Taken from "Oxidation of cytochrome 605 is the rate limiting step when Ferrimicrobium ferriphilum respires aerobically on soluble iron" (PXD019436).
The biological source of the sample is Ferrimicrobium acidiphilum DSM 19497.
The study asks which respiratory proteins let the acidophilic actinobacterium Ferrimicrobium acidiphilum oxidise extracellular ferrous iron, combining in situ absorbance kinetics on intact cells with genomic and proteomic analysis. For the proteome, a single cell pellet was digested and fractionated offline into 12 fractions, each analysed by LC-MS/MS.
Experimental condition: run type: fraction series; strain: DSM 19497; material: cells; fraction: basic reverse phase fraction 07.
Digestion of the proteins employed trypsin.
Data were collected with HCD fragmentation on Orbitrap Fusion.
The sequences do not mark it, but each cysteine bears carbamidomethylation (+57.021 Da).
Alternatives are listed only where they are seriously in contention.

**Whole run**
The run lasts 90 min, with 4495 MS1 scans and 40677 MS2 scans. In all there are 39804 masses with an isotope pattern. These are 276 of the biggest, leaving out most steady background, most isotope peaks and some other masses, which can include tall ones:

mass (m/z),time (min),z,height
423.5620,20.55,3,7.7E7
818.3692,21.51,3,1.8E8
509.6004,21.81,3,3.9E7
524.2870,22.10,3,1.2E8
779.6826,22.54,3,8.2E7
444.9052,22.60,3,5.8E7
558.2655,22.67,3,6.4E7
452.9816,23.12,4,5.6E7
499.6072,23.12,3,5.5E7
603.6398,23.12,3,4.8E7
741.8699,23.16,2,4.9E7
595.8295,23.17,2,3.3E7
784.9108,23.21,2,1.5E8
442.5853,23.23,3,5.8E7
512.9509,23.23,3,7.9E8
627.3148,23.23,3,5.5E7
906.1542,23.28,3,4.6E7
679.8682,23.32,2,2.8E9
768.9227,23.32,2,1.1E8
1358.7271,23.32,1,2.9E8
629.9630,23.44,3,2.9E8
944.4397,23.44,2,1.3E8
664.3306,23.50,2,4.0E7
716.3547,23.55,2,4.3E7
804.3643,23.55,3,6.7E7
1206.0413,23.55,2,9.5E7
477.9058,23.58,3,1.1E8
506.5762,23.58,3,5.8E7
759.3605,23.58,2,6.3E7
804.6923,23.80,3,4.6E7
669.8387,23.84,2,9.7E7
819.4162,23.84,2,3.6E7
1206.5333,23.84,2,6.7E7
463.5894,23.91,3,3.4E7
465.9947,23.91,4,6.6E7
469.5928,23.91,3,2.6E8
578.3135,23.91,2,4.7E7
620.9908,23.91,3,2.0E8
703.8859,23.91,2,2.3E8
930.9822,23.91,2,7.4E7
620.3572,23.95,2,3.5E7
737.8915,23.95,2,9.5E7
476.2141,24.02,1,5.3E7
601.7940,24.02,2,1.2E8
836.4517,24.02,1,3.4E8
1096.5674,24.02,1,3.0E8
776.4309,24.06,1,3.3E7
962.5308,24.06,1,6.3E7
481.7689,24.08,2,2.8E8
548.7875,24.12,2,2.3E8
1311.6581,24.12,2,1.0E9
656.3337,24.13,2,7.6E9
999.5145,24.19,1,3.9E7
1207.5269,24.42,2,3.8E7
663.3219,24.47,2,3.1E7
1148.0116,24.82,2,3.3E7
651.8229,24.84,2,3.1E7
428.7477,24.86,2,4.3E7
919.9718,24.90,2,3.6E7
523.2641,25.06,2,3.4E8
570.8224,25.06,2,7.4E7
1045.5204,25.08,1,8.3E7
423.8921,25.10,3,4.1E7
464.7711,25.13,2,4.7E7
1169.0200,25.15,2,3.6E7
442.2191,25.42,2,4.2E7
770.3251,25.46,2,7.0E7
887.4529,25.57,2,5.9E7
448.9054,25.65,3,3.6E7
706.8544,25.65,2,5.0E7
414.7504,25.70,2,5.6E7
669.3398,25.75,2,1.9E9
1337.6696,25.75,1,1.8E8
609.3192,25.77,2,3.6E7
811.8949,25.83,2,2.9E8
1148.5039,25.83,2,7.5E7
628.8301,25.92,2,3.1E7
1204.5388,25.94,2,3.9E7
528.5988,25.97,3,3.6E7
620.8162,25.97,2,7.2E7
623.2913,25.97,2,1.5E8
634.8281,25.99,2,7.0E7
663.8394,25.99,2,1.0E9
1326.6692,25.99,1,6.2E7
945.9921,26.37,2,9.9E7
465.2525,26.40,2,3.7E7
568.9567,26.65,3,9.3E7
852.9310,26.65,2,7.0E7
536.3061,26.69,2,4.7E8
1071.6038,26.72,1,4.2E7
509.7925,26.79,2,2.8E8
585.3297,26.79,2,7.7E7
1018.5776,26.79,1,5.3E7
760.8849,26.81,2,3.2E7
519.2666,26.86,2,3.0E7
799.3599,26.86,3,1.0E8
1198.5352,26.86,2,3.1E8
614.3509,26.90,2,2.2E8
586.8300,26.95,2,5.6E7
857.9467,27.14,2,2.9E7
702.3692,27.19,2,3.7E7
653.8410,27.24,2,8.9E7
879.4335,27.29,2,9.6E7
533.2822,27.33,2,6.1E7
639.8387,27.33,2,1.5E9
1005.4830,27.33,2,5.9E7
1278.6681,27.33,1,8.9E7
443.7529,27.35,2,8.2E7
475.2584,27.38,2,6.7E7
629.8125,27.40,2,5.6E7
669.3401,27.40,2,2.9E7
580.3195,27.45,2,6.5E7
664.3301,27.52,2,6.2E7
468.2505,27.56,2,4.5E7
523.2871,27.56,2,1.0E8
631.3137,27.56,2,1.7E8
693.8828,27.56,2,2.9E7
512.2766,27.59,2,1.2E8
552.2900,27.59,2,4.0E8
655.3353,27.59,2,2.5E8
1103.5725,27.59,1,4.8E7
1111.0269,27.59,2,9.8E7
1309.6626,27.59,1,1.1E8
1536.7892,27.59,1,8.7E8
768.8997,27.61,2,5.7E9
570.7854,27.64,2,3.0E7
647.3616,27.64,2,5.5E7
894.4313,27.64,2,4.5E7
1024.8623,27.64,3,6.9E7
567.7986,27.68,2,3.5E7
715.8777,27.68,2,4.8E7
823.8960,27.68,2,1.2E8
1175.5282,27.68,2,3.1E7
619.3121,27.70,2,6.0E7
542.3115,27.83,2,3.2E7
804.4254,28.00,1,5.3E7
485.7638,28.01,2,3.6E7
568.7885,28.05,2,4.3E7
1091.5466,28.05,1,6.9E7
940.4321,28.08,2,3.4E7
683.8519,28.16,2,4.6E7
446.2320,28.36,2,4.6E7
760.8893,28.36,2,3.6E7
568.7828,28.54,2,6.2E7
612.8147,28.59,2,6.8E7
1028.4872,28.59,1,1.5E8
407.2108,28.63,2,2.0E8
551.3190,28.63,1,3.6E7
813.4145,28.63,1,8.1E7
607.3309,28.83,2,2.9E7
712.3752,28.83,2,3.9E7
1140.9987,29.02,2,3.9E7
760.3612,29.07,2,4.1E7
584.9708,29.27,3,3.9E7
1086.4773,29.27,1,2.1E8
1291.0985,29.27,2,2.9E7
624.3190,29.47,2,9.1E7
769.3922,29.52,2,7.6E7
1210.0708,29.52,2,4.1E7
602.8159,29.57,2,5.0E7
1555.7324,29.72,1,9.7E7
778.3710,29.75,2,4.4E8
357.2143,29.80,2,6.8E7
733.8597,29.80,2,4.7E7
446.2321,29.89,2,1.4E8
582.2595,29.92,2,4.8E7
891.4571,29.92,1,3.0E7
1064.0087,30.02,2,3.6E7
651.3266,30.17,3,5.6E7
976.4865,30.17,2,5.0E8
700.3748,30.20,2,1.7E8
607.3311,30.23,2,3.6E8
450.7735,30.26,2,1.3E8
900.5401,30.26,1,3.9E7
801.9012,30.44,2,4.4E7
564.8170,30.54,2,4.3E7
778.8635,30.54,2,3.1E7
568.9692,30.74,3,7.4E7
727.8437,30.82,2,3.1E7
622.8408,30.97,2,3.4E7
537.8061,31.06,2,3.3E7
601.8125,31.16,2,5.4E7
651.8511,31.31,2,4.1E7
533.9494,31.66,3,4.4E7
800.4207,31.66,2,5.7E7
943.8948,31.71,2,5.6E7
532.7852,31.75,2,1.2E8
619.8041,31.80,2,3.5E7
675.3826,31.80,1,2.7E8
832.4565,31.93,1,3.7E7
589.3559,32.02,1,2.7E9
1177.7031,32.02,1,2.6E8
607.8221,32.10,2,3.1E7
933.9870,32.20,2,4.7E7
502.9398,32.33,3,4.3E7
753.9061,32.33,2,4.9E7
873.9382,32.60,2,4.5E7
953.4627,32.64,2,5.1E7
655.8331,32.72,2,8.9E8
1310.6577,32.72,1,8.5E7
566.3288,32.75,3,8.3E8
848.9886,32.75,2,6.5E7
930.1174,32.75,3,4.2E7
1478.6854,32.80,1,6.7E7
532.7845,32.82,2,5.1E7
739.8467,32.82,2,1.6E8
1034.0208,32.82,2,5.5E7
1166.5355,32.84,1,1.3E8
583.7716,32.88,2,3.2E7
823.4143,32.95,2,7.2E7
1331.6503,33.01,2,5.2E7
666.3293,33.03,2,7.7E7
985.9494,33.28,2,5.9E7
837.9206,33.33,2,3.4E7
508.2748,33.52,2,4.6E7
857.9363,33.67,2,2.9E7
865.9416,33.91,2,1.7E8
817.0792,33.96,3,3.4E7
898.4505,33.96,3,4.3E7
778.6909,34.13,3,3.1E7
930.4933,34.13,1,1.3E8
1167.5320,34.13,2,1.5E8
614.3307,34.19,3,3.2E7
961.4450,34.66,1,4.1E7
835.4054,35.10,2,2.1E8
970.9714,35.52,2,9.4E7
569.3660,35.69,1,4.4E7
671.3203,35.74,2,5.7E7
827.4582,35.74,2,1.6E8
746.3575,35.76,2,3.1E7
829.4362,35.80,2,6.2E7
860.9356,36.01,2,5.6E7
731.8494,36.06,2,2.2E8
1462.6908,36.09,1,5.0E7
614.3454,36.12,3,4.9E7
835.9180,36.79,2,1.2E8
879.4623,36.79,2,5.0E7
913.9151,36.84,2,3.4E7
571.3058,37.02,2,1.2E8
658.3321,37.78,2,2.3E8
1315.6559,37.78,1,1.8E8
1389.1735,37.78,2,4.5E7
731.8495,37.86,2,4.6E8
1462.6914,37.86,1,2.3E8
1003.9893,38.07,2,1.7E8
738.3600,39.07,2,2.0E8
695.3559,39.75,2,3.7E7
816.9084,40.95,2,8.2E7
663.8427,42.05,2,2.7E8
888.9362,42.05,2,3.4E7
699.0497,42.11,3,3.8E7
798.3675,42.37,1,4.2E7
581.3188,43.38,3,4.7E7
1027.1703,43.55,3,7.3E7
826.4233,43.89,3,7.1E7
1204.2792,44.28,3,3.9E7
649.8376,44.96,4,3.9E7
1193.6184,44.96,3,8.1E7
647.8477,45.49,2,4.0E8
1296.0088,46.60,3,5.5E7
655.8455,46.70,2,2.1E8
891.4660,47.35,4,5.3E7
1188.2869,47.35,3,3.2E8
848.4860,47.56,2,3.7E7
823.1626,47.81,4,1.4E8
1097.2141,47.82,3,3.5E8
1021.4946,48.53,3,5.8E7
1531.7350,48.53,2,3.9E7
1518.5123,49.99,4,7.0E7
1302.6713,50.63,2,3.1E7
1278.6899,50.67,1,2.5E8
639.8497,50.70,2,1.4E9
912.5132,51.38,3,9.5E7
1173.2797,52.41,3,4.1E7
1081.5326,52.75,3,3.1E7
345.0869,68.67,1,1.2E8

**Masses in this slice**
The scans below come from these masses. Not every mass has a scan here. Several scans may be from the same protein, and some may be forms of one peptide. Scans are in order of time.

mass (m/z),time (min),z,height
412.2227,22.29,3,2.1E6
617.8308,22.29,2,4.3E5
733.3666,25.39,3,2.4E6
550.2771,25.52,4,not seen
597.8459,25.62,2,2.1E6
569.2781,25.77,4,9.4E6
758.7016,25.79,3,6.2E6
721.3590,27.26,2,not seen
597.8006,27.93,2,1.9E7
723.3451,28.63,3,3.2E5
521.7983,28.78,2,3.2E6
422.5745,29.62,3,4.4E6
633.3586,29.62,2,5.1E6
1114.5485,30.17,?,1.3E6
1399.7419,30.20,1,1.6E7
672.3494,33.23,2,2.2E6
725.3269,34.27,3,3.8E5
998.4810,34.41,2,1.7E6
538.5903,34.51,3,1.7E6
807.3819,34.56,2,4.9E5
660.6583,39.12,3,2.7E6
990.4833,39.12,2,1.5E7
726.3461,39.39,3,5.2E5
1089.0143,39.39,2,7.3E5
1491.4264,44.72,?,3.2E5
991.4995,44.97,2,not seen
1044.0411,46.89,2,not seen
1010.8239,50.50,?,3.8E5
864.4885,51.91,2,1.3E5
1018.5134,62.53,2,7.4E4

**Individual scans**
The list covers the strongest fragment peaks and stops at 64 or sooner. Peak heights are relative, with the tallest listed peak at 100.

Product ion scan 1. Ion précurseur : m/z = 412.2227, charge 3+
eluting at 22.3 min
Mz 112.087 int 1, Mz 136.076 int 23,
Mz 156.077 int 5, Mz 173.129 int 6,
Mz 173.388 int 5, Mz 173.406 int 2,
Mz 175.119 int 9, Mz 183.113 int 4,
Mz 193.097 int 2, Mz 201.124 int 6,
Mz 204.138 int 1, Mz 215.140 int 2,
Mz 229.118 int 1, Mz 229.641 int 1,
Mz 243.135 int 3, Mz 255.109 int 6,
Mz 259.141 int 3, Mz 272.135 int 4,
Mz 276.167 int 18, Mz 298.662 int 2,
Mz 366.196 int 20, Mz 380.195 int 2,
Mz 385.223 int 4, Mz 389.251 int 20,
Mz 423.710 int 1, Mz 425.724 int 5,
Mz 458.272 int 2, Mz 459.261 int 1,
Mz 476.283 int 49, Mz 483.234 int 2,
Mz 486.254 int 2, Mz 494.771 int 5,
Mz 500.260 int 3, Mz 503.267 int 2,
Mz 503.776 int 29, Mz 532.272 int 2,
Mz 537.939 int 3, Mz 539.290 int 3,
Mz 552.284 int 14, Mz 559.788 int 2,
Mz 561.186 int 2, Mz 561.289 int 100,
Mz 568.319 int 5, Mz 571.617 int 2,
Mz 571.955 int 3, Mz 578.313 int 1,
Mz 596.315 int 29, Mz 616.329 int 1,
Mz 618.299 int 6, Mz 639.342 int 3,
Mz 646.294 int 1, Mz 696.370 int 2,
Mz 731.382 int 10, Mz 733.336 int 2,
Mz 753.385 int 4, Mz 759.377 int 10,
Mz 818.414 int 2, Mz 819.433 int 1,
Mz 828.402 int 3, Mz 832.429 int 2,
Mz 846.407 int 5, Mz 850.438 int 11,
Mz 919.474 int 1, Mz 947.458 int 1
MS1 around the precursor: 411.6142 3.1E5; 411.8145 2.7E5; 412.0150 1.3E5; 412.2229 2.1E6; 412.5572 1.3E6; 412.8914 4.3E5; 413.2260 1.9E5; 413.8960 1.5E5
What each peak is: 561.29 y10^2 | 476.28 y4 | 596.32 b6 | 503.78 y9^2 | 136.08 imm(Y) | 389.25 y3 | 276.17 y2 | 552.28 y10-18^2 | 850.44 y8 | 731.38 a7 | 759.38 b7 | 175.12 y1 | 201.12 a2 | 846.41 b8 | 494.77 y9-18^2 | 425.72 y8^2 | 568.32 a6 | 753.39 y7 | 385.22 b3 | 272.14 int(DR) | 539.29 b5 | 259.14 y2-17 | 639.34 y5 | 828.40 b8-18 | 215.14 int(LT) | 298.66 b6^2 | 818.41 a8 | 380.20 b7^2 | 458.27 y4-18 | 696.37 y6 | 832.43 y8-18 | 459.26 y4-17 | 229.12 b2 | 229.64 y4-18^2 | 112.09 imm(R-17) | 578.31 b6-18 | 423.71 b8^2
Proposed peptides:
1. LDRPGGYSLTR | near certain
From: Uncharacterized protein (FEAC_14840, A0A0D8FWP8)

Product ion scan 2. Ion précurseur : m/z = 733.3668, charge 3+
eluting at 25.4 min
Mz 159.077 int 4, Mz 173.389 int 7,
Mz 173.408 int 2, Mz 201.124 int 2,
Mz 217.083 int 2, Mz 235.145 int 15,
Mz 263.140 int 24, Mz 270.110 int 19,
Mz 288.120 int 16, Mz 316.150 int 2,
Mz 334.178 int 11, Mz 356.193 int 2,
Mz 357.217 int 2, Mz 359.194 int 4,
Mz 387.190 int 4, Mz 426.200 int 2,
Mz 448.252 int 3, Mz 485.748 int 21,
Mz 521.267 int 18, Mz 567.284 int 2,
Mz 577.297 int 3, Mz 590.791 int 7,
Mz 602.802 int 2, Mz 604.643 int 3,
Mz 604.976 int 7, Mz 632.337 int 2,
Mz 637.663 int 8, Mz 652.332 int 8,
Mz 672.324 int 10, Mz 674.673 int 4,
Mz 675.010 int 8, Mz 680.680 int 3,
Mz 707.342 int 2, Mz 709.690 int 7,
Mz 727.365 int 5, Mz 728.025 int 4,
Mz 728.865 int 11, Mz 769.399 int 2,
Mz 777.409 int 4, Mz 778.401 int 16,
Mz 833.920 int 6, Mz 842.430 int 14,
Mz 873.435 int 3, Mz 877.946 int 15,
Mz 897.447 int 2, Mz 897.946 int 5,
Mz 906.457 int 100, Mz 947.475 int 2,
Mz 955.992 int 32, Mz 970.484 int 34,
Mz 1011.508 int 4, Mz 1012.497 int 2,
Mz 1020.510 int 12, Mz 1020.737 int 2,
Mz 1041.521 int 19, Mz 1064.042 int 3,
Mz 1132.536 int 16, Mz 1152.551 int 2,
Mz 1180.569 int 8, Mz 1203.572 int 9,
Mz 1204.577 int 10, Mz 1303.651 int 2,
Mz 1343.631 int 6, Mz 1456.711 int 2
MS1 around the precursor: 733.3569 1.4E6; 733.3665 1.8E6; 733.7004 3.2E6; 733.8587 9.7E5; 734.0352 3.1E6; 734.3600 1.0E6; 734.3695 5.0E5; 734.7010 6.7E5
What each peak is: 906.46 y8 | 955.99 y17^2 | 270.11 b3-18 | 778.40 y13^2 | 288.12 b3 | 877.95 y15^2 | 842.43 y14^2 | 1020.51 y18^2 | 728.87 y12^2 | 672.32 y11^2 | 637.66 y17^3 | 1180.57 y10 | 709.69 y19^3 | 590.79 y10^2 | 833.92 y14-17^2 | 1343.63 y11 | 897.95 y16-17^2 | 727.37 precursor-18^3 | 387.19 b4 | 359.19 a4 | 159.08 b2 | 1011.51 y18-18^2 | 777.41 y7 | 577.30 y5 | 680.68 y18^3 | 1064.04 y19^2 | 448.25 y4 | 897.45 y16-18^2 | 217.08 int(SE) | 947.48 y17-17^2 | 769.40 y13-18^2 | 1012.50 b19^2 | 201.12 int(SI) | 1456.71 y12 | 316.15 int(SEV) | 356.19 int(VGAQ) | 426.20 b5-18
Proposed peptides:
1. ASEVGAQVLYHHESIEATTR | near certain
From: Putative oxidoreductasec (FEAC_04140, A0A0D8FWK3)

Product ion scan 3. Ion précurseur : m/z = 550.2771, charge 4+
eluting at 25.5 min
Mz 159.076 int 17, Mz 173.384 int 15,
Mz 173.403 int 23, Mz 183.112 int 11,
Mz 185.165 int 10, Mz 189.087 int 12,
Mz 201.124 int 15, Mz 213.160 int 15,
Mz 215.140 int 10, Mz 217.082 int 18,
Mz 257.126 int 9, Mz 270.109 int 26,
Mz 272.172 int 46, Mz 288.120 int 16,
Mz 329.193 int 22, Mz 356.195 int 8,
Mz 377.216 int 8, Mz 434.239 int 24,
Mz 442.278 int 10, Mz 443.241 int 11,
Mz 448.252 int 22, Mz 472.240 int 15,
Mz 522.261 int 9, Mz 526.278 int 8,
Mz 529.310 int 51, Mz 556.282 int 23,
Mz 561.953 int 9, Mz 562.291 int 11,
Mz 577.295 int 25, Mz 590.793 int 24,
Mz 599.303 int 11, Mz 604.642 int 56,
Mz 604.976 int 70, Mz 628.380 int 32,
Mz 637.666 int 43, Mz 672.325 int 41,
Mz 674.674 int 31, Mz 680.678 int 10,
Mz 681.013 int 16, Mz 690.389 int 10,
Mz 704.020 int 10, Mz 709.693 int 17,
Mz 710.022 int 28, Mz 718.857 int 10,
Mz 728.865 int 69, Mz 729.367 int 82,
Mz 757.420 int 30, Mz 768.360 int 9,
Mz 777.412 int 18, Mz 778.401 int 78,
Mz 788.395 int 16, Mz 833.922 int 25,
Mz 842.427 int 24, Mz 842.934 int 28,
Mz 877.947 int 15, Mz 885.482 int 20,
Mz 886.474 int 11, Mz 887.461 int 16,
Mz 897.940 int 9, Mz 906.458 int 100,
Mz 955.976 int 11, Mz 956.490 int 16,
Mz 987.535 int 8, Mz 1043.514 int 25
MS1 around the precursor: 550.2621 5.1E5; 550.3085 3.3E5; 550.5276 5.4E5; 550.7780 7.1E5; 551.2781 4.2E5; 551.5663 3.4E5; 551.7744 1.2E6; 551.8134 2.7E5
The same neutral mass as scan 2, at another charge and at about the same time. The peaks in common include scan 2's y11^2, y12^2, y13^2, y14^2, y15^2, y17^3, y18^3 and y19^3.
What each peak is: 906.46 y8 | 729.37 y12^2 13C | 778.40 y13^2 | 604.98 y16^3 13C | 728.87 y12^2 | 604.64 y16^3 | 637.67 y17^3 | 672.33 y11^2 | 710.02 y19^3 13C | 842.93 y14^2 13C | 270.11 b3-18 | 577.30 y5 | 833.92 y14-17^2 | 1043.51 y9 | 590.79 y10^2 | 842.43 y14^2 | 448.25 y4 | 217.08 int(SE) | 777.41 y7 | 709.69 y19^3 | 159.08 b2 | 681.01 y18^3 13C | 288.12 b3 | 877.95 y15^2 | 201.12 int(SI) | 213.16 int(VL) | 189.09 int(SE-28) | 183.11 int(SI-18) | 562.29 y14^3 13C | 690.39 y6 | 185.17 int(VL-28) | 680.68 y18^3 | 522.26 y9^2 | 257.13 int(GAQ) | 897.94 y16-17^2 | 561.95 y14^3 | 356.20 int(VGAQ) | 377.22 y3
Proposed peptides:
1. ASEVGAQVLYHHESIEATTR | near certain
From: Putative oxidoreductasec (FEAC_04140, A0A0D8FWK3)
Looks chimeric with: LTQEVSLPGR (2+), giving 215.14 b2 | 329.19 y3 | 442.28 y4 | 472.24 b4 | 529.31 y5 | 628.38 y6 | 757.42 y7 | 885.48 y8

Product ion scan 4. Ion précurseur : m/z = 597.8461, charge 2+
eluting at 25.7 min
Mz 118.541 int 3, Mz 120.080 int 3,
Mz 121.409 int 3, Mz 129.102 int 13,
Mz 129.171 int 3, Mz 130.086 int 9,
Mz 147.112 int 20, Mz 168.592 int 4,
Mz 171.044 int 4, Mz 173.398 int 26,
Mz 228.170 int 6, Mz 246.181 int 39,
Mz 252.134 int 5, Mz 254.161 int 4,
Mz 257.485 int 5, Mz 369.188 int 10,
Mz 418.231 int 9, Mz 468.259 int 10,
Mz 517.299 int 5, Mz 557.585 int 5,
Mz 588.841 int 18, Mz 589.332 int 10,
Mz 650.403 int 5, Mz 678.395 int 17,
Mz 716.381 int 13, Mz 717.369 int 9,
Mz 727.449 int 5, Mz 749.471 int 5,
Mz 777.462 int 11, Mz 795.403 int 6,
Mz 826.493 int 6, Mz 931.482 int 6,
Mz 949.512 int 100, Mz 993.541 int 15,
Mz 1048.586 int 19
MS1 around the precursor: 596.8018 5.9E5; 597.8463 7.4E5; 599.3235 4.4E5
What each peak is: 949.51 b9 | 246.18 y2 | 147.11 y1 | 1048.59 b10 | 588.84 precursor-18^2 | 678.40 b6 | 129.10 y1-18 | 777.46 b7 | 468.26 b4 | 589.33 precursor-17^2 | 369.19 b3 | 130.09 y1-17 | 418.23 y4 | 228.17 y2-18 | 517.30 y5 | 749.47 a7 | 650.40 a6 | 254.16 b2
Proposed peptides:
1. RPDVPIVGDVK | near certain
From: Acetolactate synthase (ilvB1, A0A0D8FW45)

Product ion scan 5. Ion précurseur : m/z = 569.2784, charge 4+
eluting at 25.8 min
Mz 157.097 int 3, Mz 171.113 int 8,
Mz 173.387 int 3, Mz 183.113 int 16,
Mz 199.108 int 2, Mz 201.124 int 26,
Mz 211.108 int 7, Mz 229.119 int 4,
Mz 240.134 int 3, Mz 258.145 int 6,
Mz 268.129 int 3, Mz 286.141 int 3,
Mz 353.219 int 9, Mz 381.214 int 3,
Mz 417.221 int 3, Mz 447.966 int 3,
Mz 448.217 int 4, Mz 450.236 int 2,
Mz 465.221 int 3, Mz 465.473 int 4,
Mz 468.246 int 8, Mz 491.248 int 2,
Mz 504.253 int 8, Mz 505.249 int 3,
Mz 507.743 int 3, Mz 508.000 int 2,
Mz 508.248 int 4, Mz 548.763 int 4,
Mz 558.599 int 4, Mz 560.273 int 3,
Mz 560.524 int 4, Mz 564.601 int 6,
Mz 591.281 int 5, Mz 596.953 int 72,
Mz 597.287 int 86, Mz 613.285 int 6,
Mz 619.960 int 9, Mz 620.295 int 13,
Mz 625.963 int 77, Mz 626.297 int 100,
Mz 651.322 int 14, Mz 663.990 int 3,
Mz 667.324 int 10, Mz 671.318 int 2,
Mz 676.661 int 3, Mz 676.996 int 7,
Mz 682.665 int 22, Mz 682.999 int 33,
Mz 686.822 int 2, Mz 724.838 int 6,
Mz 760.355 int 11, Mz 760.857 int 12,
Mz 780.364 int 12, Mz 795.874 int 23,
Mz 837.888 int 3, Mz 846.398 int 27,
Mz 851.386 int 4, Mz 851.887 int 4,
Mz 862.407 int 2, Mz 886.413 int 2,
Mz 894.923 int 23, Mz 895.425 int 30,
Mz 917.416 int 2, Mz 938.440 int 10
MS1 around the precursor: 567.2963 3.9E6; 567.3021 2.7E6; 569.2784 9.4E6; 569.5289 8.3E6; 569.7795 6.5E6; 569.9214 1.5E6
What each peak is: 626.30 y17^3 13C | 597.29 y16^3 13C | 625.96 y17^3 | 596.95 y16^3 | 683.00 y19^3 13C | 895.43 y16^2 13C | 846.40 y15^2 | 201.12 a2 | 795.87 y14^2 | 894.92 y16^2 | 682.67 y19^3 | 651.32 y6 | 620.30 b17^3 13C | 760.86 y13^2 13C | 780.36 y7 | 760.36 y13^2 | 667.32 y11^2 | 938.44 y17^2 | 619.96 b17^3 | 468.25 b5-18 | 171.11 int(GL) | 504.25 y5 | 211.11 b2-18 | 724.84 y12^2 | 564.60 y15^3 | 258.15 a3 | 229.12 b2 | 417.22 y4 | 157.10 int(VG) | 507.74 y9^2 | 837.89 y15-17^2 | 268.13 b3-18 | 381.21 b4-18 | 286.14 b3 | 886.41 y16-17^2 | 917.42 y8 | 199.11 int(PT)
Proposed peptides:
1. EVGLSPTAADRYPHEFSGGQR | near certain
From: Glutathione import ATP-binding protein GsiA (gsiA2, A0A0D8FYC1)

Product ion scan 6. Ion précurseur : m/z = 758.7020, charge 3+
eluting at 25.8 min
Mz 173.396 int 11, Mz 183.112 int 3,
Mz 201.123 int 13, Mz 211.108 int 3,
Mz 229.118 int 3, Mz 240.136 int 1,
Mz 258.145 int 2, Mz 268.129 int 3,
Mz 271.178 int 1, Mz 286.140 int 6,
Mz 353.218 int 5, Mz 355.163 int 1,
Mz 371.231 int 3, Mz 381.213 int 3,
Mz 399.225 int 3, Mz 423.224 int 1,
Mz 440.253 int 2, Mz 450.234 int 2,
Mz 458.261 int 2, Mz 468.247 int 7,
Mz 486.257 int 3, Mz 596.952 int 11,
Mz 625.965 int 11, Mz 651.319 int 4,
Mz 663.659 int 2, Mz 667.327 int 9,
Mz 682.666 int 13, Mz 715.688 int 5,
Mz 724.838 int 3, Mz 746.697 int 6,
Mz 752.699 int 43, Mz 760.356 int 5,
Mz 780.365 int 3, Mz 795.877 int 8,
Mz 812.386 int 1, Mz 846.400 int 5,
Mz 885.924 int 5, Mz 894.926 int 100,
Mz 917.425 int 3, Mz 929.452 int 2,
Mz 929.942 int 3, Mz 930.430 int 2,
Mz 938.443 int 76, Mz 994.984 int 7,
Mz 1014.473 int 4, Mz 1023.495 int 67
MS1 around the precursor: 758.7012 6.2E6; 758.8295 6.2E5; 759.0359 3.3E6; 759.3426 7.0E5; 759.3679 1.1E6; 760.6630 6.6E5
The same neutral mass as scan 5, in a different charge state and at about the same time. Shared peaks include that scan's y11^2, y12^2, y13^2, y14^2, y15^2, y16^2, y17^2 and y19^3.
What each peak is: 894.93 y16^2 | 938.44 y17^2 | 1023.50 y19^2 | 752.70 precursor-18^3 | 201.12 a2 | 682.67 y19^3 | 667.33 y11^2 | 795.88 y14^2 | 994.98 y18^2 | 468.25 b5-18 | 286.14 b3 | 760.36 y13^2 | 885.92 b16^2 | 846.40 y15^2 | 715.69 y20^3 | 651.32 y6 | 1014.47 y9 | 724.84 y12^2 | 229.12 b2 | 371.23 a4 | 211.11 b2-18 | 268.13 b3-18 | 486.26 b5 | 780.37 y7 | 381.21 b4-18 | 917.43 y8 | 399.23 b4 | 458.26 a5 | 929.45 b17^2 | 258.15 a3 | 663.66 y18^3 | 812.39 b15^2
Proposed peptides:
1. EVGLSPTAADRYPHEFSGGQR | near certain
From: Glutathione import ATP-binding protein GsiA (gsiA2, A0A0D8FYC1)

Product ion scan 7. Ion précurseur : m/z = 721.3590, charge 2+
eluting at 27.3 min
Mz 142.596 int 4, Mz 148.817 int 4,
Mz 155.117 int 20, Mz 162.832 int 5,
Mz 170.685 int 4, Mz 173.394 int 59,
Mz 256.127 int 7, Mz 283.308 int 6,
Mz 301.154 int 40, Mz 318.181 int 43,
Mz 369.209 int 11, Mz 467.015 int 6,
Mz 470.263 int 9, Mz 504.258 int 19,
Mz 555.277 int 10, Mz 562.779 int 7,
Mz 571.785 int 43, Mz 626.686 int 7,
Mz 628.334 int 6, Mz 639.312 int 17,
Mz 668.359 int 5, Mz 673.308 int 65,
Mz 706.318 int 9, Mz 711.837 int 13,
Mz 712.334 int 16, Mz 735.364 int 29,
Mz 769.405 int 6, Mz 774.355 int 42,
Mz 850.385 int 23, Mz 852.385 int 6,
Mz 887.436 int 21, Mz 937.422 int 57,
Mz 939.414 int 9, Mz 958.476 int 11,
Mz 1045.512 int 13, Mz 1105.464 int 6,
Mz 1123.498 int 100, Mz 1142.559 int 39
What each peak is: 673.31 y6 | 571.79 y11^2 | 774.36 y7 | 1142.56 y11 | 887.44 y8 | 1045.51 y10 | 958.48 y9 | 555.28 b6 | 470.26 int(PSAIT) | 562.78 y11-18^2 | 256.13 int(PSA) | 769.41 b8 | 668.36 b7
Proposed peptides:
1. GEIPSAITPPSGCR | near certain
From: Glutathione import ATP-binding protein GsiA (gsiA2, A0A0D8FYC1)

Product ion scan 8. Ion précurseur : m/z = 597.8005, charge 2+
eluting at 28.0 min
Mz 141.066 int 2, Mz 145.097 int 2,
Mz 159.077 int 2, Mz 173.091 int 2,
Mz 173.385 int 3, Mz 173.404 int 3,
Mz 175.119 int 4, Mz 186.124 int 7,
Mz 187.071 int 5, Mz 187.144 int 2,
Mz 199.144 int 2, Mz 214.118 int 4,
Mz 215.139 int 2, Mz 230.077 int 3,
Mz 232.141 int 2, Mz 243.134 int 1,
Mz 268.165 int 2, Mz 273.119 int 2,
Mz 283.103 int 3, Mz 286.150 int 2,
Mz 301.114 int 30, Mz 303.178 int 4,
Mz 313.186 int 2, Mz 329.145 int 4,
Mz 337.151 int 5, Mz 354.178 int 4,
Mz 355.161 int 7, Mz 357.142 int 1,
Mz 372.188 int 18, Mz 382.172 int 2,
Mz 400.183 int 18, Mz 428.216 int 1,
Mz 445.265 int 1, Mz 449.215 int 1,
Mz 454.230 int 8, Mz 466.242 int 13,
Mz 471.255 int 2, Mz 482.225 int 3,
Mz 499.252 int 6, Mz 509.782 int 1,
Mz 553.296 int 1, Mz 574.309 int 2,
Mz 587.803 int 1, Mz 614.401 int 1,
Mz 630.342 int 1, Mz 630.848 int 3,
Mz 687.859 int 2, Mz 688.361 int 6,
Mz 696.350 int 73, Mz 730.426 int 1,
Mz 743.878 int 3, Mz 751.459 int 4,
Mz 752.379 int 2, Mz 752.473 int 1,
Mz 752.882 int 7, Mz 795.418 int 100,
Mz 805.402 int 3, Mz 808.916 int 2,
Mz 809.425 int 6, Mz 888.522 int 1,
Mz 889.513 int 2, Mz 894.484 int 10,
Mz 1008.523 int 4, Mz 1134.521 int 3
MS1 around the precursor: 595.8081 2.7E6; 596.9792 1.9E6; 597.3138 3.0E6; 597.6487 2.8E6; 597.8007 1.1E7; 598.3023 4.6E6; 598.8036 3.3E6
What each peak is: 795.42 y7 | 696.35 y6 | 301.11 b3 | 400.18 b4 | 372.19 a4 | 466.24 y4 | 894.48 y8 | 186.12 int(NV-28) | 499.25 b5 | 187.07 b2 | 303.18 y3 | 214.12 int(NV) | 175.12 y1 | 1008.52 y9 | 329.15 int(DNV) | 230.08 int(DN) | 482.23 b5-17 | 283.10 b3-18 | 471.26 a5 | 232.14 y2 | 313.19 int(NVV) | 286.15 y3-17 | 199.14 int(VV) | 273.12 a3 | 382.17 b4-18 | 159.08 a2 | 449.22 y4-17 | 428.22 int(DNVV)
Proposed peptides:
1. ADNVVVMYAGR | near certain
From: Glutathione import ATP-binding protein GsiA (gsiA2, A0A0D8FYC1)

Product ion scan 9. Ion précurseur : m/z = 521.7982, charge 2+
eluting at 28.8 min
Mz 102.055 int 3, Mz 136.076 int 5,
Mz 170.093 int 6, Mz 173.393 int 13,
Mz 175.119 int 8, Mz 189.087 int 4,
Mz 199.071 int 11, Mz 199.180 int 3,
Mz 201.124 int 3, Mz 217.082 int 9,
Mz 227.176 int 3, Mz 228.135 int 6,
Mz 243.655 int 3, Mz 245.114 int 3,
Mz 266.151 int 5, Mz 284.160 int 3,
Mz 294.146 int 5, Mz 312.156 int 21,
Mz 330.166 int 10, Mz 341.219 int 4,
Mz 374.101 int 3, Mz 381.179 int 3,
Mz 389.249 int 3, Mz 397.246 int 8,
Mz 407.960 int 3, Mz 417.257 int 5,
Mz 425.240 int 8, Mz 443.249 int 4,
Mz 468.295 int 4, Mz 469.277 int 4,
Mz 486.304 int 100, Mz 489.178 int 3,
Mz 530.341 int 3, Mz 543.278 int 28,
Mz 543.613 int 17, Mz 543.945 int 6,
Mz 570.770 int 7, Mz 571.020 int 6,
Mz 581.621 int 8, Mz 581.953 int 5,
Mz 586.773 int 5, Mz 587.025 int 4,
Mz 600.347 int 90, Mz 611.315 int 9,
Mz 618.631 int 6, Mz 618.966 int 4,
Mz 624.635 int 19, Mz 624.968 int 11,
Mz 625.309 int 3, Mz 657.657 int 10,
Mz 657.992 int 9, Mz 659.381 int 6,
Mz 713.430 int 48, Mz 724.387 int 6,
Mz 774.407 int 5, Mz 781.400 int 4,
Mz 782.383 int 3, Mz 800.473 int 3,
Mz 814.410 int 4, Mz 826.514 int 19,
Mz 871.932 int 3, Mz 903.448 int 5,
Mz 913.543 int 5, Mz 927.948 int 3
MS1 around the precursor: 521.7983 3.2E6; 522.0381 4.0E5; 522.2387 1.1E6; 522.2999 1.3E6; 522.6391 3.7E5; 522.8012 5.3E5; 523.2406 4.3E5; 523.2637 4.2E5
What each peak is: 486.30 y4 | 600.35 y5 | 713.43 y6 | 312.16 b3-18 | 826.51 y7 | 199.07 b2-18 | 330.17 b3 | 217.08 b2 | 425.24 b4-18 | 175.12 y1 | 228.14 int(LN) | 913.54 y8 | 341.22 int(LLN) | 443.25 b4 | 468.30 y4-18 | 469.28 y4-17 | 189.09 a2 | 243.66 y4^2 | 227.18 int(LL) | 201.12 int(SL) | 199.18 int(LL-28) | 389.25 y3 | 102.06 a1
Proposed peptides:
1. ESLLNPTIR | near certain
From: HTH tetR-type domain-containing protein (FEAC_06710, A0A0D8FYN1)

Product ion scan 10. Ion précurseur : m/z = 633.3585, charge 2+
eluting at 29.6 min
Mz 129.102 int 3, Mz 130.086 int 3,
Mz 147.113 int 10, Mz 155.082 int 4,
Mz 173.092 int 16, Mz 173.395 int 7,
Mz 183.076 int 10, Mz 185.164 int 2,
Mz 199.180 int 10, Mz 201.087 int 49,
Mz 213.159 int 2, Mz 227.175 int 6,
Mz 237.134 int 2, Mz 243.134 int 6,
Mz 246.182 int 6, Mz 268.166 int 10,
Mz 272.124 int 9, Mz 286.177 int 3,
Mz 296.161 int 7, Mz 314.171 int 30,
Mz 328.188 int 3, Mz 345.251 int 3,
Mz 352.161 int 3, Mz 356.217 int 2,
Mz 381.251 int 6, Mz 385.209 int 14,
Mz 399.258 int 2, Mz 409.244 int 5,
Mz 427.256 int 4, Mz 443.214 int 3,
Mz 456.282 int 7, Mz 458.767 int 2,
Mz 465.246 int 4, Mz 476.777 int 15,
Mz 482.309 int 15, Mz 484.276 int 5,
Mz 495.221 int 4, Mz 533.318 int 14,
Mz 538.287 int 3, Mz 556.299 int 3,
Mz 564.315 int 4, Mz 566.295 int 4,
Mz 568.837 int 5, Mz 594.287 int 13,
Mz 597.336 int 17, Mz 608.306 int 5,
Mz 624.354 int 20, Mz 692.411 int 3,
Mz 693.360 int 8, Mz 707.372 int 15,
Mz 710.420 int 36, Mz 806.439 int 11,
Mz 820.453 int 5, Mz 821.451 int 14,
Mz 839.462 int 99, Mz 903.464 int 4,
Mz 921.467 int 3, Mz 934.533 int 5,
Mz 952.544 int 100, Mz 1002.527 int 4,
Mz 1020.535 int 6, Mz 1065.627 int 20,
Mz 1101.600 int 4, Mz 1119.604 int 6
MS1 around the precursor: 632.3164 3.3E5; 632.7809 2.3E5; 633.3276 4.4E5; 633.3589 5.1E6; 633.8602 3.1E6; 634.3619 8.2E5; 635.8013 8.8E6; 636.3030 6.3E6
What each peak is: 952.54 y8 | 839.46 y7 | 201.09 b2 | 710.42 y6 | 314.17 b3 | 624.35 precursor-18^2 | 1065.63 y9 | 597.34 y5 | 173.09 a2 | 476.78 y8^2 | 482.31 y4 | 533.32 y9^2 | 821.45 y7-18 | 147.11 y1 | 199.18 int(II-28) | 183.08 b2-18 | 296.16 b3-18 | 246.18 y2 | 1119.60 b10 | 227.18 int(II) | 1020.54 b9 | 243.13 int(IE) | 409.24 b4-18 | 568.84 y10^2 | 934.53 y8-18 | 1101.60 b10-18 | 427.26 b4 | 495.22 int(ELDH) | 903.46 b8-18 | 465.25 int(LDHV) | 1002.53 b9-18 | 345.25 y3 | 352.16 int(DHV) | 556.30 b5 | 921.47 b8 | 538.29 b5-18 | 129.10 y1-18 | 130.09 y1-17 | 692.41 y6-18 | 286.18 a3 | 399.26 a4 | 356.22 int(IIE) | 237.13 int(HV)
Proposed peptides:
1. EAIIELDHVVK | near certain
From: Glutathione import ATP-binding protein GsiA (gsiA2, A0A0D8FYC1)

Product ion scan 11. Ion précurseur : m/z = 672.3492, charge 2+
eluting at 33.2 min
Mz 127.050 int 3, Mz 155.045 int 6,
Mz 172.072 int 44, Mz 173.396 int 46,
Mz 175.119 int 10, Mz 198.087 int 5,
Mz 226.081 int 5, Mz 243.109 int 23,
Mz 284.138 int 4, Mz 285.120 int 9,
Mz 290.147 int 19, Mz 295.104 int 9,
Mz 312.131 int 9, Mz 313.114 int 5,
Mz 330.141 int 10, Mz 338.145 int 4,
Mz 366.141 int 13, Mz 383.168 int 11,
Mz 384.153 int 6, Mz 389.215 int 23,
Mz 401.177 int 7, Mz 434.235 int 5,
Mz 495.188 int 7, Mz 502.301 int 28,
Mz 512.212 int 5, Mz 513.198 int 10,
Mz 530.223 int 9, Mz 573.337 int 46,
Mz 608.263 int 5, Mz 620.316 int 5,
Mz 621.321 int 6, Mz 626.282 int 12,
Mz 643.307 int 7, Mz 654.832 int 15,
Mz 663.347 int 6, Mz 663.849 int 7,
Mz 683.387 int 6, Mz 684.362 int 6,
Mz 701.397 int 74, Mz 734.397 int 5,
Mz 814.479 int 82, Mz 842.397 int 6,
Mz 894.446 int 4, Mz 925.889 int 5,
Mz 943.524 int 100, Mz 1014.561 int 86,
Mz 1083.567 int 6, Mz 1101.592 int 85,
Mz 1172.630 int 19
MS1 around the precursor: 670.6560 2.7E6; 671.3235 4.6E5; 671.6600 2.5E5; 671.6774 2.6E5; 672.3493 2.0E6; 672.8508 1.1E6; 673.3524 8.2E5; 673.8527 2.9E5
What each peak is: 943.52 y8 | 1014.56 y9 | 1101.59 y10 | 814.48 y7 | 701.40 y6 | 573.34 y5 | 172.07 b2 | 502.30 y4 | 243.11 b3 | 389.22 y3 | 290.15 y2 | 1172.63 y11 | 626.28 b7-17 | 383.17 b5-18 | 175.12 y1 | 513.20 b6-17 | 330.14 b4 | 530.22 b6 | 312.13 b4-18 | 663.85 precursor-18^2 13C | 643.31 b7 | 401.18 b5 | 684.36 y6-17 | 384.15 b5-17 | 842.40 b9 | 663.35 precursor-18^2 | 155.05 b2-17 | 683.39 y6-18 | 313.11 b4-17 | 512.21 b6-18 | 226.08 b3-17
Proposed peptides:
1. GNASAELQALVDR | near certain
From: Acetolactate synthase (ilvB1, A0A0D8FW45)

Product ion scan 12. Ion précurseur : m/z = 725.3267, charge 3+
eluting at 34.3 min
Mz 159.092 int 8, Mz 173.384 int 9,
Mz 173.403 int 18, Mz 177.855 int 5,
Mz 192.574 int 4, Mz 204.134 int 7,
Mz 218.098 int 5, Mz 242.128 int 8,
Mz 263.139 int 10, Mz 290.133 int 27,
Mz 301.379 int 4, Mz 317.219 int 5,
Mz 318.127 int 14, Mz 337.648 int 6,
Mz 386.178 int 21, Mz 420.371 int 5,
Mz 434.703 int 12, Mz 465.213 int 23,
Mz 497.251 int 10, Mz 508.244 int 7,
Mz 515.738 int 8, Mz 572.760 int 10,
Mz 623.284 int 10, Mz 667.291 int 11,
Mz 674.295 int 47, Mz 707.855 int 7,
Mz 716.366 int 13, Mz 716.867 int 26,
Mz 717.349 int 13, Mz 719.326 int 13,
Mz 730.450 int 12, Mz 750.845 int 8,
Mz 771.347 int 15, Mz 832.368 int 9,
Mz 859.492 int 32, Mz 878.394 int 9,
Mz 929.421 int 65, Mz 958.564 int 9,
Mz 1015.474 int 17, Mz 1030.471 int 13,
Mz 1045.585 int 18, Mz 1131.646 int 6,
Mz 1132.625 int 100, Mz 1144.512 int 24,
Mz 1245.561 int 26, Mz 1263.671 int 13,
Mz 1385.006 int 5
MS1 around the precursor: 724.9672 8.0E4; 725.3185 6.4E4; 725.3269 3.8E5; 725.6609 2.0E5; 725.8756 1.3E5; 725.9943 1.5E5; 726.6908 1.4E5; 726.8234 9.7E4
What each peak is: 929.42 y8 | 674.30 b5 | 1245.56 b10 | 1144.51 b9 | 465.21 y8^2 | 386.18 b6^2 | 1015.47 b8 | 771.35 b6 | 719.33 precursor-18^3 | 1030.47 y9 | 717.35 y6 | 434.70 b7^2 | 497.25 y4 | 572.76 b9^2 | 623.28 b10^2 | 263.14 y2 | 832.37 y7 | 750.85 y13^2 | 515.74 y9^2 | 508.24 b8^2 | 337.65 b5^2
Proposed peptides:
1. CRVEEPPFETPDGYPHPF | near certain
From: Glutathione import ATP-binding protein GsiA (gsiA2, A0A0D8FYC1)

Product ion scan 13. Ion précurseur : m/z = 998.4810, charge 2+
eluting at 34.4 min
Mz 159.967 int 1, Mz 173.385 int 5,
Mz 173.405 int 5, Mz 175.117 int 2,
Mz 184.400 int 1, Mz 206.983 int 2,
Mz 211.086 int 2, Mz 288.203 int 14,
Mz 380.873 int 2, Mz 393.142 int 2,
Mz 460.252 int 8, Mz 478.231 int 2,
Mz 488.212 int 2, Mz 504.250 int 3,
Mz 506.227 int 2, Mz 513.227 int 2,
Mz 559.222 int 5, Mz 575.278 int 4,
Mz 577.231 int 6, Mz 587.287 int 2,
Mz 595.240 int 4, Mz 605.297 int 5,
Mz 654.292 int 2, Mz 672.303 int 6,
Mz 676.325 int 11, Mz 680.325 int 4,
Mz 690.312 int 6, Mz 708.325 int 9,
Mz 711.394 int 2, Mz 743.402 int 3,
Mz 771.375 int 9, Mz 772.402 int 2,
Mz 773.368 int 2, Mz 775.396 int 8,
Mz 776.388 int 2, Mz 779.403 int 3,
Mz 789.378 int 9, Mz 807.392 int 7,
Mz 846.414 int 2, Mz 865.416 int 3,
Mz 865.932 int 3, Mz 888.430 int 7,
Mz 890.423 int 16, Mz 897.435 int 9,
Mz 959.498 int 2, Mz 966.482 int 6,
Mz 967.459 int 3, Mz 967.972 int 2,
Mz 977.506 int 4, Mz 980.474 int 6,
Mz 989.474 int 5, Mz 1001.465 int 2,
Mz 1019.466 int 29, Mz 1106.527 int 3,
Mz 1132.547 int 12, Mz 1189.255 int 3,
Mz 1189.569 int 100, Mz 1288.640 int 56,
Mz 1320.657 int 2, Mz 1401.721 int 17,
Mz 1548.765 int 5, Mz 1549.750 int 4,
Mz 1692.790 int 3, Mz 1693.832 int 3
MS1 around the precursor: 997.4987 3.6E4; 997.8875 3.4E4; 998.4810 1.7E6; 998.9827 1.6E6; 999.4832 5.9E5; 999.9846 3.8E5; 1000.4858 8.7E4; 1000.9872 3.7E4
What each peak is: 1189.57 y11 | 1288.64 y12 | 1019.47 y9 | 1401.72 y13 | 890.42 y8 | 288.20 y2 | 1132.55 y10 | 676.33 y6 | 789.38 b8-18 | 708.33 b7 | 897.44 y17^2 | 460.25 y4 | 775.40 y7 | 807.39 b8 | 888.43 y17-18^2 | 690.31 b7-18 | 966.48 precursor-64^2 | 577.23 b6-18 | 1548.77 y14 | 989.47 precursor-18^2 | 595.24 b6 | 575.28 y5 | 680.33 a7 | 977.51 b10 | 779.40 a8 | 959.50 b10-18 | 1001.47 y9-18 | 175.12 y1 | 393.14 int(TGSM[Oxidation])
Proposed peptides:
1. TTTGSM[Oxidation]IVGLEDVTDGDIR | near certain
From: Glutathione import ATP-binding protein GsiA (gsiA2, A0A0D8FYC1)

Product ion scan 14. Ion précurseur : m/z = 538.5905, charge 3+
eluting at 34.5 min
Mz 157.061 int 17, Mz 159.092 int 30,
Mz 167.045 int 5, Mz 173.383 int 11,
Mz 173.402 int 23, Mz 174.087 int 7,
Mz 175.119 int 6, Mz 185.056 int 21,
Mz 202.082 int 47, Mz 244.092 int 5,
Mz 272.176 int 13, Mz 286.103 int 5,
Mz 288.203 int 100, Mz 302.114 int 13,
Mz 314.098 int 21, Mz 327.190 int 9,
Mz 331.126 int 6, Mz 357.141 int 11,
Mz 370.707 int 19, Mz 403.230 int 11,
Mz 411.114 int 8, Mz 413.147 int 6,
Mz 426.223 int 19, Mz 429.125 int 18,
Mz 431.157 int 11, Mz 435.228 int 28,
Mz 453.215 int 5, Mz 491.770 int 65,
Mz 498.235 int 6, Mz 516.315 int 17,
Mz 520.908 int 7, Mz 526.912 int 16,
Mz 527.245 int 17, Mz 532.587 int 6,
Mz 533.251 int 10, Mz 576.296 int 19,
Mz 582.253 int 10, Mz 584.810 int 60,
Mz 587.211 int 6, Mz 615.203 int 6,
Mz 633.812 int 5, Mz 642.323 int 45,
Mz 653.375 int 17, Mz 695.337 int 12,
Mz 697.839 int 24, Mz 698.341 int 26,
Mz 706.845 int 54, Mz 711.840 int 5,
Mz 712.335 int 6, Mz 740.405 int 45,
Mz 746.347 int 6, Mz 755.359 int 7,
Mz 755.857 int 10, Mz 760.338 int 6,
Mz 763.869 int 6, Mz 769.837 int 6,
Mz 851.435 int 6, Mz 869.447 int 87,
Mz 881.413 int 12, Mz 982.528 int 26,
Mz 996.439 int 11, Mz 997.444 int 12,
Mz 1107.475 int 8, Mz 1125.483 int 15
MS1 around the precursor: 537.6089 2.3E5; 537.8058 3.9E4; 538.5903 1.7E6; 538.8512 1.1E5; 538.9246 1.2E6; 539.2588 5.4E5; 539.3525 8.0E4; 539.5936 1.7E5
What each peak is: 288.20 y2 | 869.45 y7 | 491.77 y8^2 | 584.81 y9^2 | 706.85 y11^2 | 202.08 b2 | 740.41 y6 | 642.32 y10^2 | 159.09 imm(W) | 435.23 y7^2 | 982.53 y8 | 698.34 y11-18^2 13C | 697.84 y11-18^2 | 314.10 b3-17 | 185.06 b2-17 | 370.71 y6^2 | 576.30 y9-17^2 | 426.22 y7-18^2 | 429.13 b4-17 | 516.32 y4 | 653.38 y5 | 302.11 int(DW) | 403.23 y3 | 431.16 int(EDW) | 755.86 y12-17^2 13C | 327.19 y5^2 | 174.09 a2 | 755.36 y12-17^2 | 331.13 b3 | 615.20 b5-17 | 532.59 precursor-18^3 | 851.44 y7-18 | 763.87 y12^2 | 175.12 y1 | 413.15 int(EDW-18) | 244.09 int(NE) | 633.81 y10-17^2
Proposed peptides:
1. SNEDWIESHLDLR | near certain
From: Putative oxidoreductasec (FEAC_04140, A0A0D8FWK3)

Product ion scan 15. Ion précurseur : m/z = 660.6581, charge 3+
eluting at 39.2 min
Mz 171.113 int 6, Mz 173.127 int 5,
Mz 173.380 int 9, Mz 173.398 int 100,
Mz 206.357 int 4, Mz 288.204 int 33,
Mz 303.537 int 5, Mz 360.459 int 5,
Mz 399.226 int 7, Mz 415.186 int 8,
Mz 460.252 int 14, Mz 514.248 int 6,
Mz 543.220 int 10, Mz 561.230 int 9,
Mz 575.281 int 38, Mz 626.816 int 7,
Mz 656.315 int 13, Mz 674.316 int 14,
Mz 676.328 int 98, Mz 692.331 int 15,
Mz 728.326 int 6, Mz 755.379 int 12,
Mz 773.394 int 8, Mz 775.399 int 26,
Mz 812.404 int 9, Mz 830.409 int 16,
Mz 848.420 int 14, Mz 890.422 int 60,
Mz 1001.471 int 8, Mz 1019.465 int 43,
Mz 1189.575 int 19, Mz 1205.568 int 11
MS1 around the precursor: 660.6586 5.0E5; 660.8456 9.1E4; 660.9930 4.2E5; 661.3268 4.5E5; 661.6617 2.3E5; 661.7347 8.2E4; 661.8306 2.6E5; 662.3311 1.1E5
Against scan 13, the neutral mass is about 15.99 Da lighter. Shared peaks include that scan's y2, y4, y5, y6, y7, y8, y9 and y11. Moved by the same mass: scan 13's b7 to 692.33.
What each peak is: 676.33 y6 | 890.42 y8 | 1019.47 y9 | 575.28 y5 | 288.20 y2 | 775.40 y7 | 1189.58 y11 | 830.41 b9-18 | 692.33 b7 | 674.32 b7-18 | 848.42 b9 | 460.25 y4 | 1205.57 b12 | 561.23 b6-18 | 773.39 b8-18 | 415.19 int(GLED) | 399.23 int(VGLE) | 171.11 int(GL)
Proposed peptides:
1. TTTGSMIVGLEDVTDGDIR | near certain
From: Glutathione import ATP-binding protein GsiA (gsiA2, A0A0D8FYC1)

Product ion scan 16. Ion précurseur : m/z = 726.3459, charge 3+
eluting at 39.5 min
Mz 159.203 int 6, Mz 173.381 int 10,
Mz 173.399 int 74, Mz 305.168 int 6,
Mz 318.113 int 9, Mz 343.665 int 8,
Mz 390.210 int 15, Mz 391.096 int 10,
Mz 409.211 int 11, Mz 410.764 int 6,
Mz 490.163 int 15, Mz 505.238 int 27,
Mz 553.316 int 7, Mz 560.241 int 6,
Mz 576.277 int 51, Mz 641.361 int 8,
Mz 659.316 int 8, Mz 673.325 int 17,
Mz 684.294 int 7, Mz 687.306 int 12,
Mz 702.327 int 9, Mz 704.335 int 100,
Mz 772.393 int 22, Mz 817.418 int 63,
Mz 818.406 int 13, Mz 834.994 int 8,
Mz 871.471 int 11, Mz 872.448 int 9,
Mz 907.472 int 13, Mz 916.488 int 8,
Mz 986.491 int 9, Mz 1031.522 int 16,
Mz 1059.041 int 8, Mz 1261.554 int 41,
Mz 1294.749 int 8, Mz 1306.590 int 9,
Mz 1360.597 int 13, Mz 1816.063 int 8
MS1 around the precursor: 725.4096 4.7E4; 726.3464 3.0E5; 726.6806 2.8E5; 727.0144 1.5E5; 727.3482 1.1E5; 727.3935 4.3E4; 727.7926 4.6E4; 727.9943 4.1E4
What each peak is: 704.34 y7 | 817.42 y8 | 576.28 y6 | 1261.55 b11 | 505.24 y5 | 772.39 b7 | 673.33 b6 | 1031.52 y10 | 390.21 y4 | 490.16 int(VDCD) | 687.31 y7-17 | 871.47 b8 | 409.21 y8^2 | 391.10 int(DCD) | 986.49 b9 | 318.11 b3 | 1306.59 y12 | 916.49 y9 | 343.67 y7-18^2 | 560.24 b5
Proposed peptides:
1. MGEIELVVDCDVIQADGGTR | near certain
From: Ribonuclease PH (rph, A0A0D8FXU6)

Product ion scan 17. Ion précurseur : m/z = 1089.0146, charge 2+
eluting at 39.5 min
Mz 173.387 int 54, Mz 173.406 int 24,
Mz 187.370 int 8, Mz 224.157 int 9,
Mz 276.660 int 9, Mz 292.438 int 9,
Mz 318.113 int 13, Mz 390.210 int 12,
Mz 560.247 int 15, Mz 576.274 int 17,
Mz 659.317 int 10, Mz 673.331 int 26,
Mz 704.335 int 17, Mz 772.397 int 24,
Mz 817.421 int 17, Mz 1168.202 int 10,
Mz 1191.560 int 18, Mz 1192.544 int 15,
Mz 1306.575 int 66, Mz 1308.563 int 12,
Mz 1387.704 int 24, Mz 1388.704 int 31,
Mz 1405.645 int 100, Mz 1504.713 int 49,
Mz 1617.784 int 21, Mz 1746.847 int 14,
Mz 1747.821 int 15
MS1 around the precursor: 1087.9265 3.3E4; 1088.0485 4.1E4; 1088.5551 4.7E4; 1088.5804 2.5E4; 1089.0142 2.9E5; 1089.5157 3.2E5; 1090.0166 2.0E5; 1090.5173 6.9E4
Same neutral mass as scan 16, in a different charge state and at about the same time. Shared peaks include scan 16's b5, b6, b7, y4, y6, y7, y8 and y12.
What each peak is: 1405.65 y13 | 1306.58 y12 | 1504.71 y14 | 673.33 b6 | 772.40 b7 | 1617.78 y15 | 1191.56 y11 | 576.27 y6 | 817.42 y8 | 704.34 y7 | 560.25 b5 | 1746.85 y16 | 318.11 b3 | 390.21 y4
Proposed peptides:
1. MGEIELVVDCDVIQADGGTR | near certain
From: Ribonuclease PH (rph, A0A0D8FXU6)

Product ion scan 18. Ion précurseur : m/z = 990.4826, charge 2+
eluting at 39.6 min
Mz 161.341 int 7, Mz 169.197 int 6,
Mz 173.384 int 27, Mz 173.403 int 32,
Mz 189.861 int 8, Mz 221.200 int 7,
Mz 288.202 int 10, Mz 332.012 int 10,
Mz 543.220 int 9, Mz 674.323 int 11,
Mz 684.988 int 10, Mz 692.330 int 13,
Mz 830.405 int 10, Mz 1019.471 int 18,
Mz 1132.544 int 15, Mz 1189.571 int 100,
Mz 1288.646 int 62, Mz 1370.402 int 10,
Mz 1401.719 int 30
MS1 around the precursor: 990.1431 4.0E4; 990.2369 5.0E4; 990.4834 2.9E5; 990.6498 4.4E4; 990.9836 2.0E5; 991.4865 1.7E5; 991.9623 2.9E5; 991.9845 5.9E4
The same neutral mass as scan 15, in a different charge state and at about the same time. Recurring here: scan 15's b7, y2, y9 and y11.
What each peak is: 1189.57 y11 | 1288.65 y12 | 1401.72 y13 | 1019.47 y9 | 1132.54 y10 | 692.33 b7 | 674.32 b7-18 | 288.20 y2 | 830.41 b9-18
Proposed peptides:
1. TTTGSMIVGLEDVTDGDIR | very likely
From: Glutathione import ATP-binding protein GsiA (gsiA2, A0A0D8FYC1)

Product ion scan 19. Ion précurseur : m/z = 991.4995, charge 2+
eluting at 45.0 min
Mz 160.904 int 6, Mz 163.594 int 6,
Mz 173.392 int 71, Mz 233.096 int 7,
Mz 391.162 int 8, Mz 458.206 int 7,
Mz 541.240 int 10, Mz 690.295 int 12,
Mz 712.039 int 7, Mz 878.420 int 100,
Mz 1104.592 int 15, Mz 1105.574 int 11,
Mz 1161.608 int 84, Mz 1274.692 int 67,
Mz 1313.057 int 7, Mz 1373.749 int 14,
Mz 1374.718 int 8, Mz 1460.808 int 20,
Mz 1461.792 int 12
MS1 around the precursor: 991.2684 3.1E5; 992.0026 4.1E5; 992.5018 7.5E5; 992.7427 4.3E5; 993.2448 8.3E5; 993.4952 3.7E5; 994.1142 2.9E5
What each peak is: 878.42 b9 | 1161.61 y11 | 1274.69 y12 | 1460.81 y14 | 1104.59 b11 | 1373.75 y13 | 690.30 b7-18 | 391.16 b4 | 233.10 b2
Proposed peptides:
1. TMTGMSVLGLLPTGGYMPR | very likely
From: Glutathione import ATP-binding protein GsiA (gsiA2, A0A0D8FYC1)

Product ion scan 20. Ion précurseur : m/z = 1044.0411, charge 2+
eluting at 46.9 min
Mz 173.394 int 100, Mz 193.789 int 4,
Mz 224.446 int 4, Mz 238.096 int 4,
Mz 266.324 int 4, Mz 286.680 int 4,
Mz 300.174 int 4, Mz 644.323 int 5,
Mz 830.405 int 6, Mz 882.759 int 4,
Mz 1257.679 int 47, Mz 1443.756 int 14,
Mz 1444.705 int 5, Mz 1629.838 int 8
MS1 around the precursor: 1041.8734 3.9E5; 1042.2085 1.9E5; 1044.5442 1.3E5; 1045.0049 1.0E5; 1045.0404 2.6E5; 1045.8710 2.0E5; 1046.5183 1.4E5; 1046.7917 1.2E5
What each peak is: 1257.68 y12 | 1443.76 y13 | 1629.84 y14 | 830.41 b6 | 644.32 b5
Proposed peptides:
1. IACLWWPASNSEALSLLR | toss-up
From: Anaerobic benzoate catabolism transcriptional regulator (FEAC_29510, A0A0D8FPX0), if the peptide is right

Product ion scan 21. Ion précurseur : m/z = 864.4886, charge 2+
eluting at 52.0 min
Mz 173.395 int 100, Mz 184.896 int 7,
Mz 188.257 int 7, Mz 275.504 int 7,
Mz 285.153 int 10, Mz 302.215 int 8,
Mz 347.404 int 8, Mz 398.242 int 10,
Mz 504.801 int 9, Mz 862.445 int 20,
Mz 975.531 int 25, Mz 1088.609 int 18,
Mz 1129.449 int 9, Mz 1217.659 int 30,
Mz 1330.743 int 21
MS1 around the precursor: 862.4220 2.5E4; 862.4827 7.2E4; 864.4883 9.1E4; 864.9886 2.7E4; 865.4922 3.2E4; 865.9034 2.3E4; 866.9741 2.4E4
What each peak is: 1217.66 y10 | 975.53 y8 | 1330.74 y11 | 862.45 y7 | 1088.61 y9 | 398.24 b4
Proposed peptides:
1. IGNILELITTEGWLR | very likely
From: FMN reductase [NAD(P)H] (nfrA2, A0A0D8FY71)

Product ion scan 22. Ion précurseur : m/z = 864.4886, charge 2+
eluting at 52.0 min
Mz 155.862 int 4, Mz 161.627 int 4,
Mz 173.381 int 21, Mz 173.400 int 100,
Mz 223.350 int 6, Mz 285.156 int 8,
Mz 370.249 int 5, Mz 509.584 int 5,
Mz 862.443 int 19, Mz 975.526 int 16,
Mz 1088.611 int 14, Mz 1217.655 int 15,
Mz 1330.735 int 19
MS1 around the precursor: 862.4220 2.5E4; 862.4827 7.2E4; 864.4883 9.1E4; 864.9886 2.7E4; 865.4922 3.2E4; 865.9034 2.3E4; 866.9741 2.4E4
Same precursor as scan 21 and at about the same time. Recurring here: that scan's y7, y8, y9, y10 and y11.
What each peak is: 862.44 y7 | 1330.74 y11 | 975.53 y8 | 1217.66 y10 | 1088.61 y9 | 285.16 b3
Proposed peptides:
1. IGNILELITTEGWLR | very likely
From: FMN reductase [NAD(P)H] (nfrA2, A0A0D8FY71)

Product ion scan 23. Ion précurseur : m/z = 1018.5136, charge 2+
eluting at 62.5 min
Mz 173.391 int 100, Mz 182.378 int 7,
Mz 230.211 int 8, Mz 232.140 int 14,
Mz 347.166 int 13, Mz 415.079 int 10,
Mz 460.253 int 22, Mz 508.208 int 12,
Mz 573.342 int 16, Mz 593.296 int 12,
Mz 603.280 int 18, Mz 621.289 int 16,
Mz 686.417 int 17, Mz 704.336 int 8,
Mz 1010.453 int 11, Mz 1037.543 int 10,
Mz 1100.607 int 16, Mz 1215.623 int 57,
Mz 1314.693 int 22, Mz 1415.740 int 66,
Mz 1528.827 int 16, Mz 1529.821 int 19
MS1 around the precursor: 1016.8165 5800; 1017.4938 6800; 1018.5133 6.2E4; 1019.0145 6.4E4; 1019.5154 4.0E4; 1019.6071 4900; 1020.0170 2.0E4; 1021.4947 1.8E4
What each peak is: no ion series assigned
Proposed peptides: none found

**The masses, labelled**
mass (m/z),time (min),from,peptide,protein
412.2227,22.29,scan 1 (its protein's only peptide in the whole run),LDRPGGYSLTR,Uncharacterized protein (A0A0D8FWP8) (rests on one peptide)
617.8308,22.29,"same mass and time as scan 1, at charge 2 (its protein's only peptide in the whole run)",LDRPGGYSLTR,Uncharacterized protein (A0A0D8FWP8) (rests on one peptide)
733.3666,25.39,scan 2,ASEVGAQVLYHHESIEATTR,Putative oxidoreductasec (A0A0D8FWK3)
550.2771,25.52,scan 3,ASEVGAQVLYHHESIEATTR,Putative oxidoreductasec (A0A0D8FWK3)
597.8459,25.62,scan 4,RPDVPIVGDVK,ilvB1
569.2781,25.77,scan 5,EVGLSPTAADRYPHEFSGGQR,gsiA2
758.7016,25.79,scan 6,EVGLSPTAADRYPHEFSGGQR,gsiA2
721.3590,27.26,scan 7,GEIPSAITPPSGCR,gsiA2
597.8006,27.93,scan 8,ADNVVVMYAGR,gsiA2
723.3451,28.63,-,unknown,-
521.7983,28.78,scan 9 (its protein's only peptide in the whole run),ESLLNPTIR,HTH tetR-type domain-containing protein (A0A0D8FYN1) (rests on one peptide)
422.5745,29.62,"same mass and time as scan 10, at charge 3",EAIIELDHVVK,gsiA2
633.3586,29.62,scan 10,EAIIELDHVVK,gsiA2
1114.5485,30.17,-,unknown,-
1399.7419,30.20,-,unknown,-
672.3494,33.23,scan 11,GNASAELQALVDR,ilvB1
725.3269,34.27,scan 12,CRVEEPPFETPDGYPHPF,gsiA2
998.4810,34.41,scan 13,TTTGSM[Oxidation]IVGLEDVTDGDIR,gsiA2
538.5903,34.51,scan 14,SNEDWIESHLDLR,Putative oxidoreductasec (A0A0D8FWK3)
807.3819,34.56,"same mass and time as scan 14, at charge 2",SNEDWIESHLDLR,Putative oxidoreductasec (A0A0D8FWK3)
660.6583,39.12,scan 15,TTTGSMIVGLEDVTDGDIR,gsiA2
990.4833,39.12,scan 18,TTTGSMIVGLEDVTDGDIR,gsiA2
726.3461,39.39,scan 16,MGEIELVVDCDVIQADGGTR,rph
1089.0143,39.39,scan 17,MGEIELVVDCDVIQADGGTR,rph
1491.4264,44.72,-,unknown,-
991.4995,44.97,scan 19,TMTGMSVLGLLPTGGYMPR,gsiA2
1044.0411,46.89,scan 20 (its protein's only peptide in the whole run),IACLWWPASNSEALSLLR (uncertain),"Anaerobic benzoate catabolism transcriptional regulator (A0A0D8FPX0), if the peptide is right (rests on one peptide)"
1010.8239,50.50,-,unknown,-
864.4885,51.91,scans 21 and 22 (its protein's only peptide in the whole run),IGNILELITTEGWLR,nfrA2 (rests on one peptide)
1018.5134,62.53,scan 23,unknown,-

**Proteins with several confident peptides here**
- Scans 2, 3 and 14: 2 peptides of Putative oxidoreductasec (FEAC_04140, A0A0D8FWK3). These scans cover residues 119-138 and 200-212 of its 420 residues.
- Scans 4 and 11: 2 peptides of Acetolactate synthase (ilvB1, A0A0D8FW45). These scans cover residues 216-228 and 311-321 of its 568 residues.
- Scans 5, 6, 7, 8, 10, 12, 13, 15, 18 and 19: 7 peptides of Glutathione import ATP-binding protein GsiA (gsiA2, A0A0D8FYC1). These scans cover residues 47-65, 221-231, 298-315, 344-354, 398-416, 483-503 and 619-632 of its 679 residues.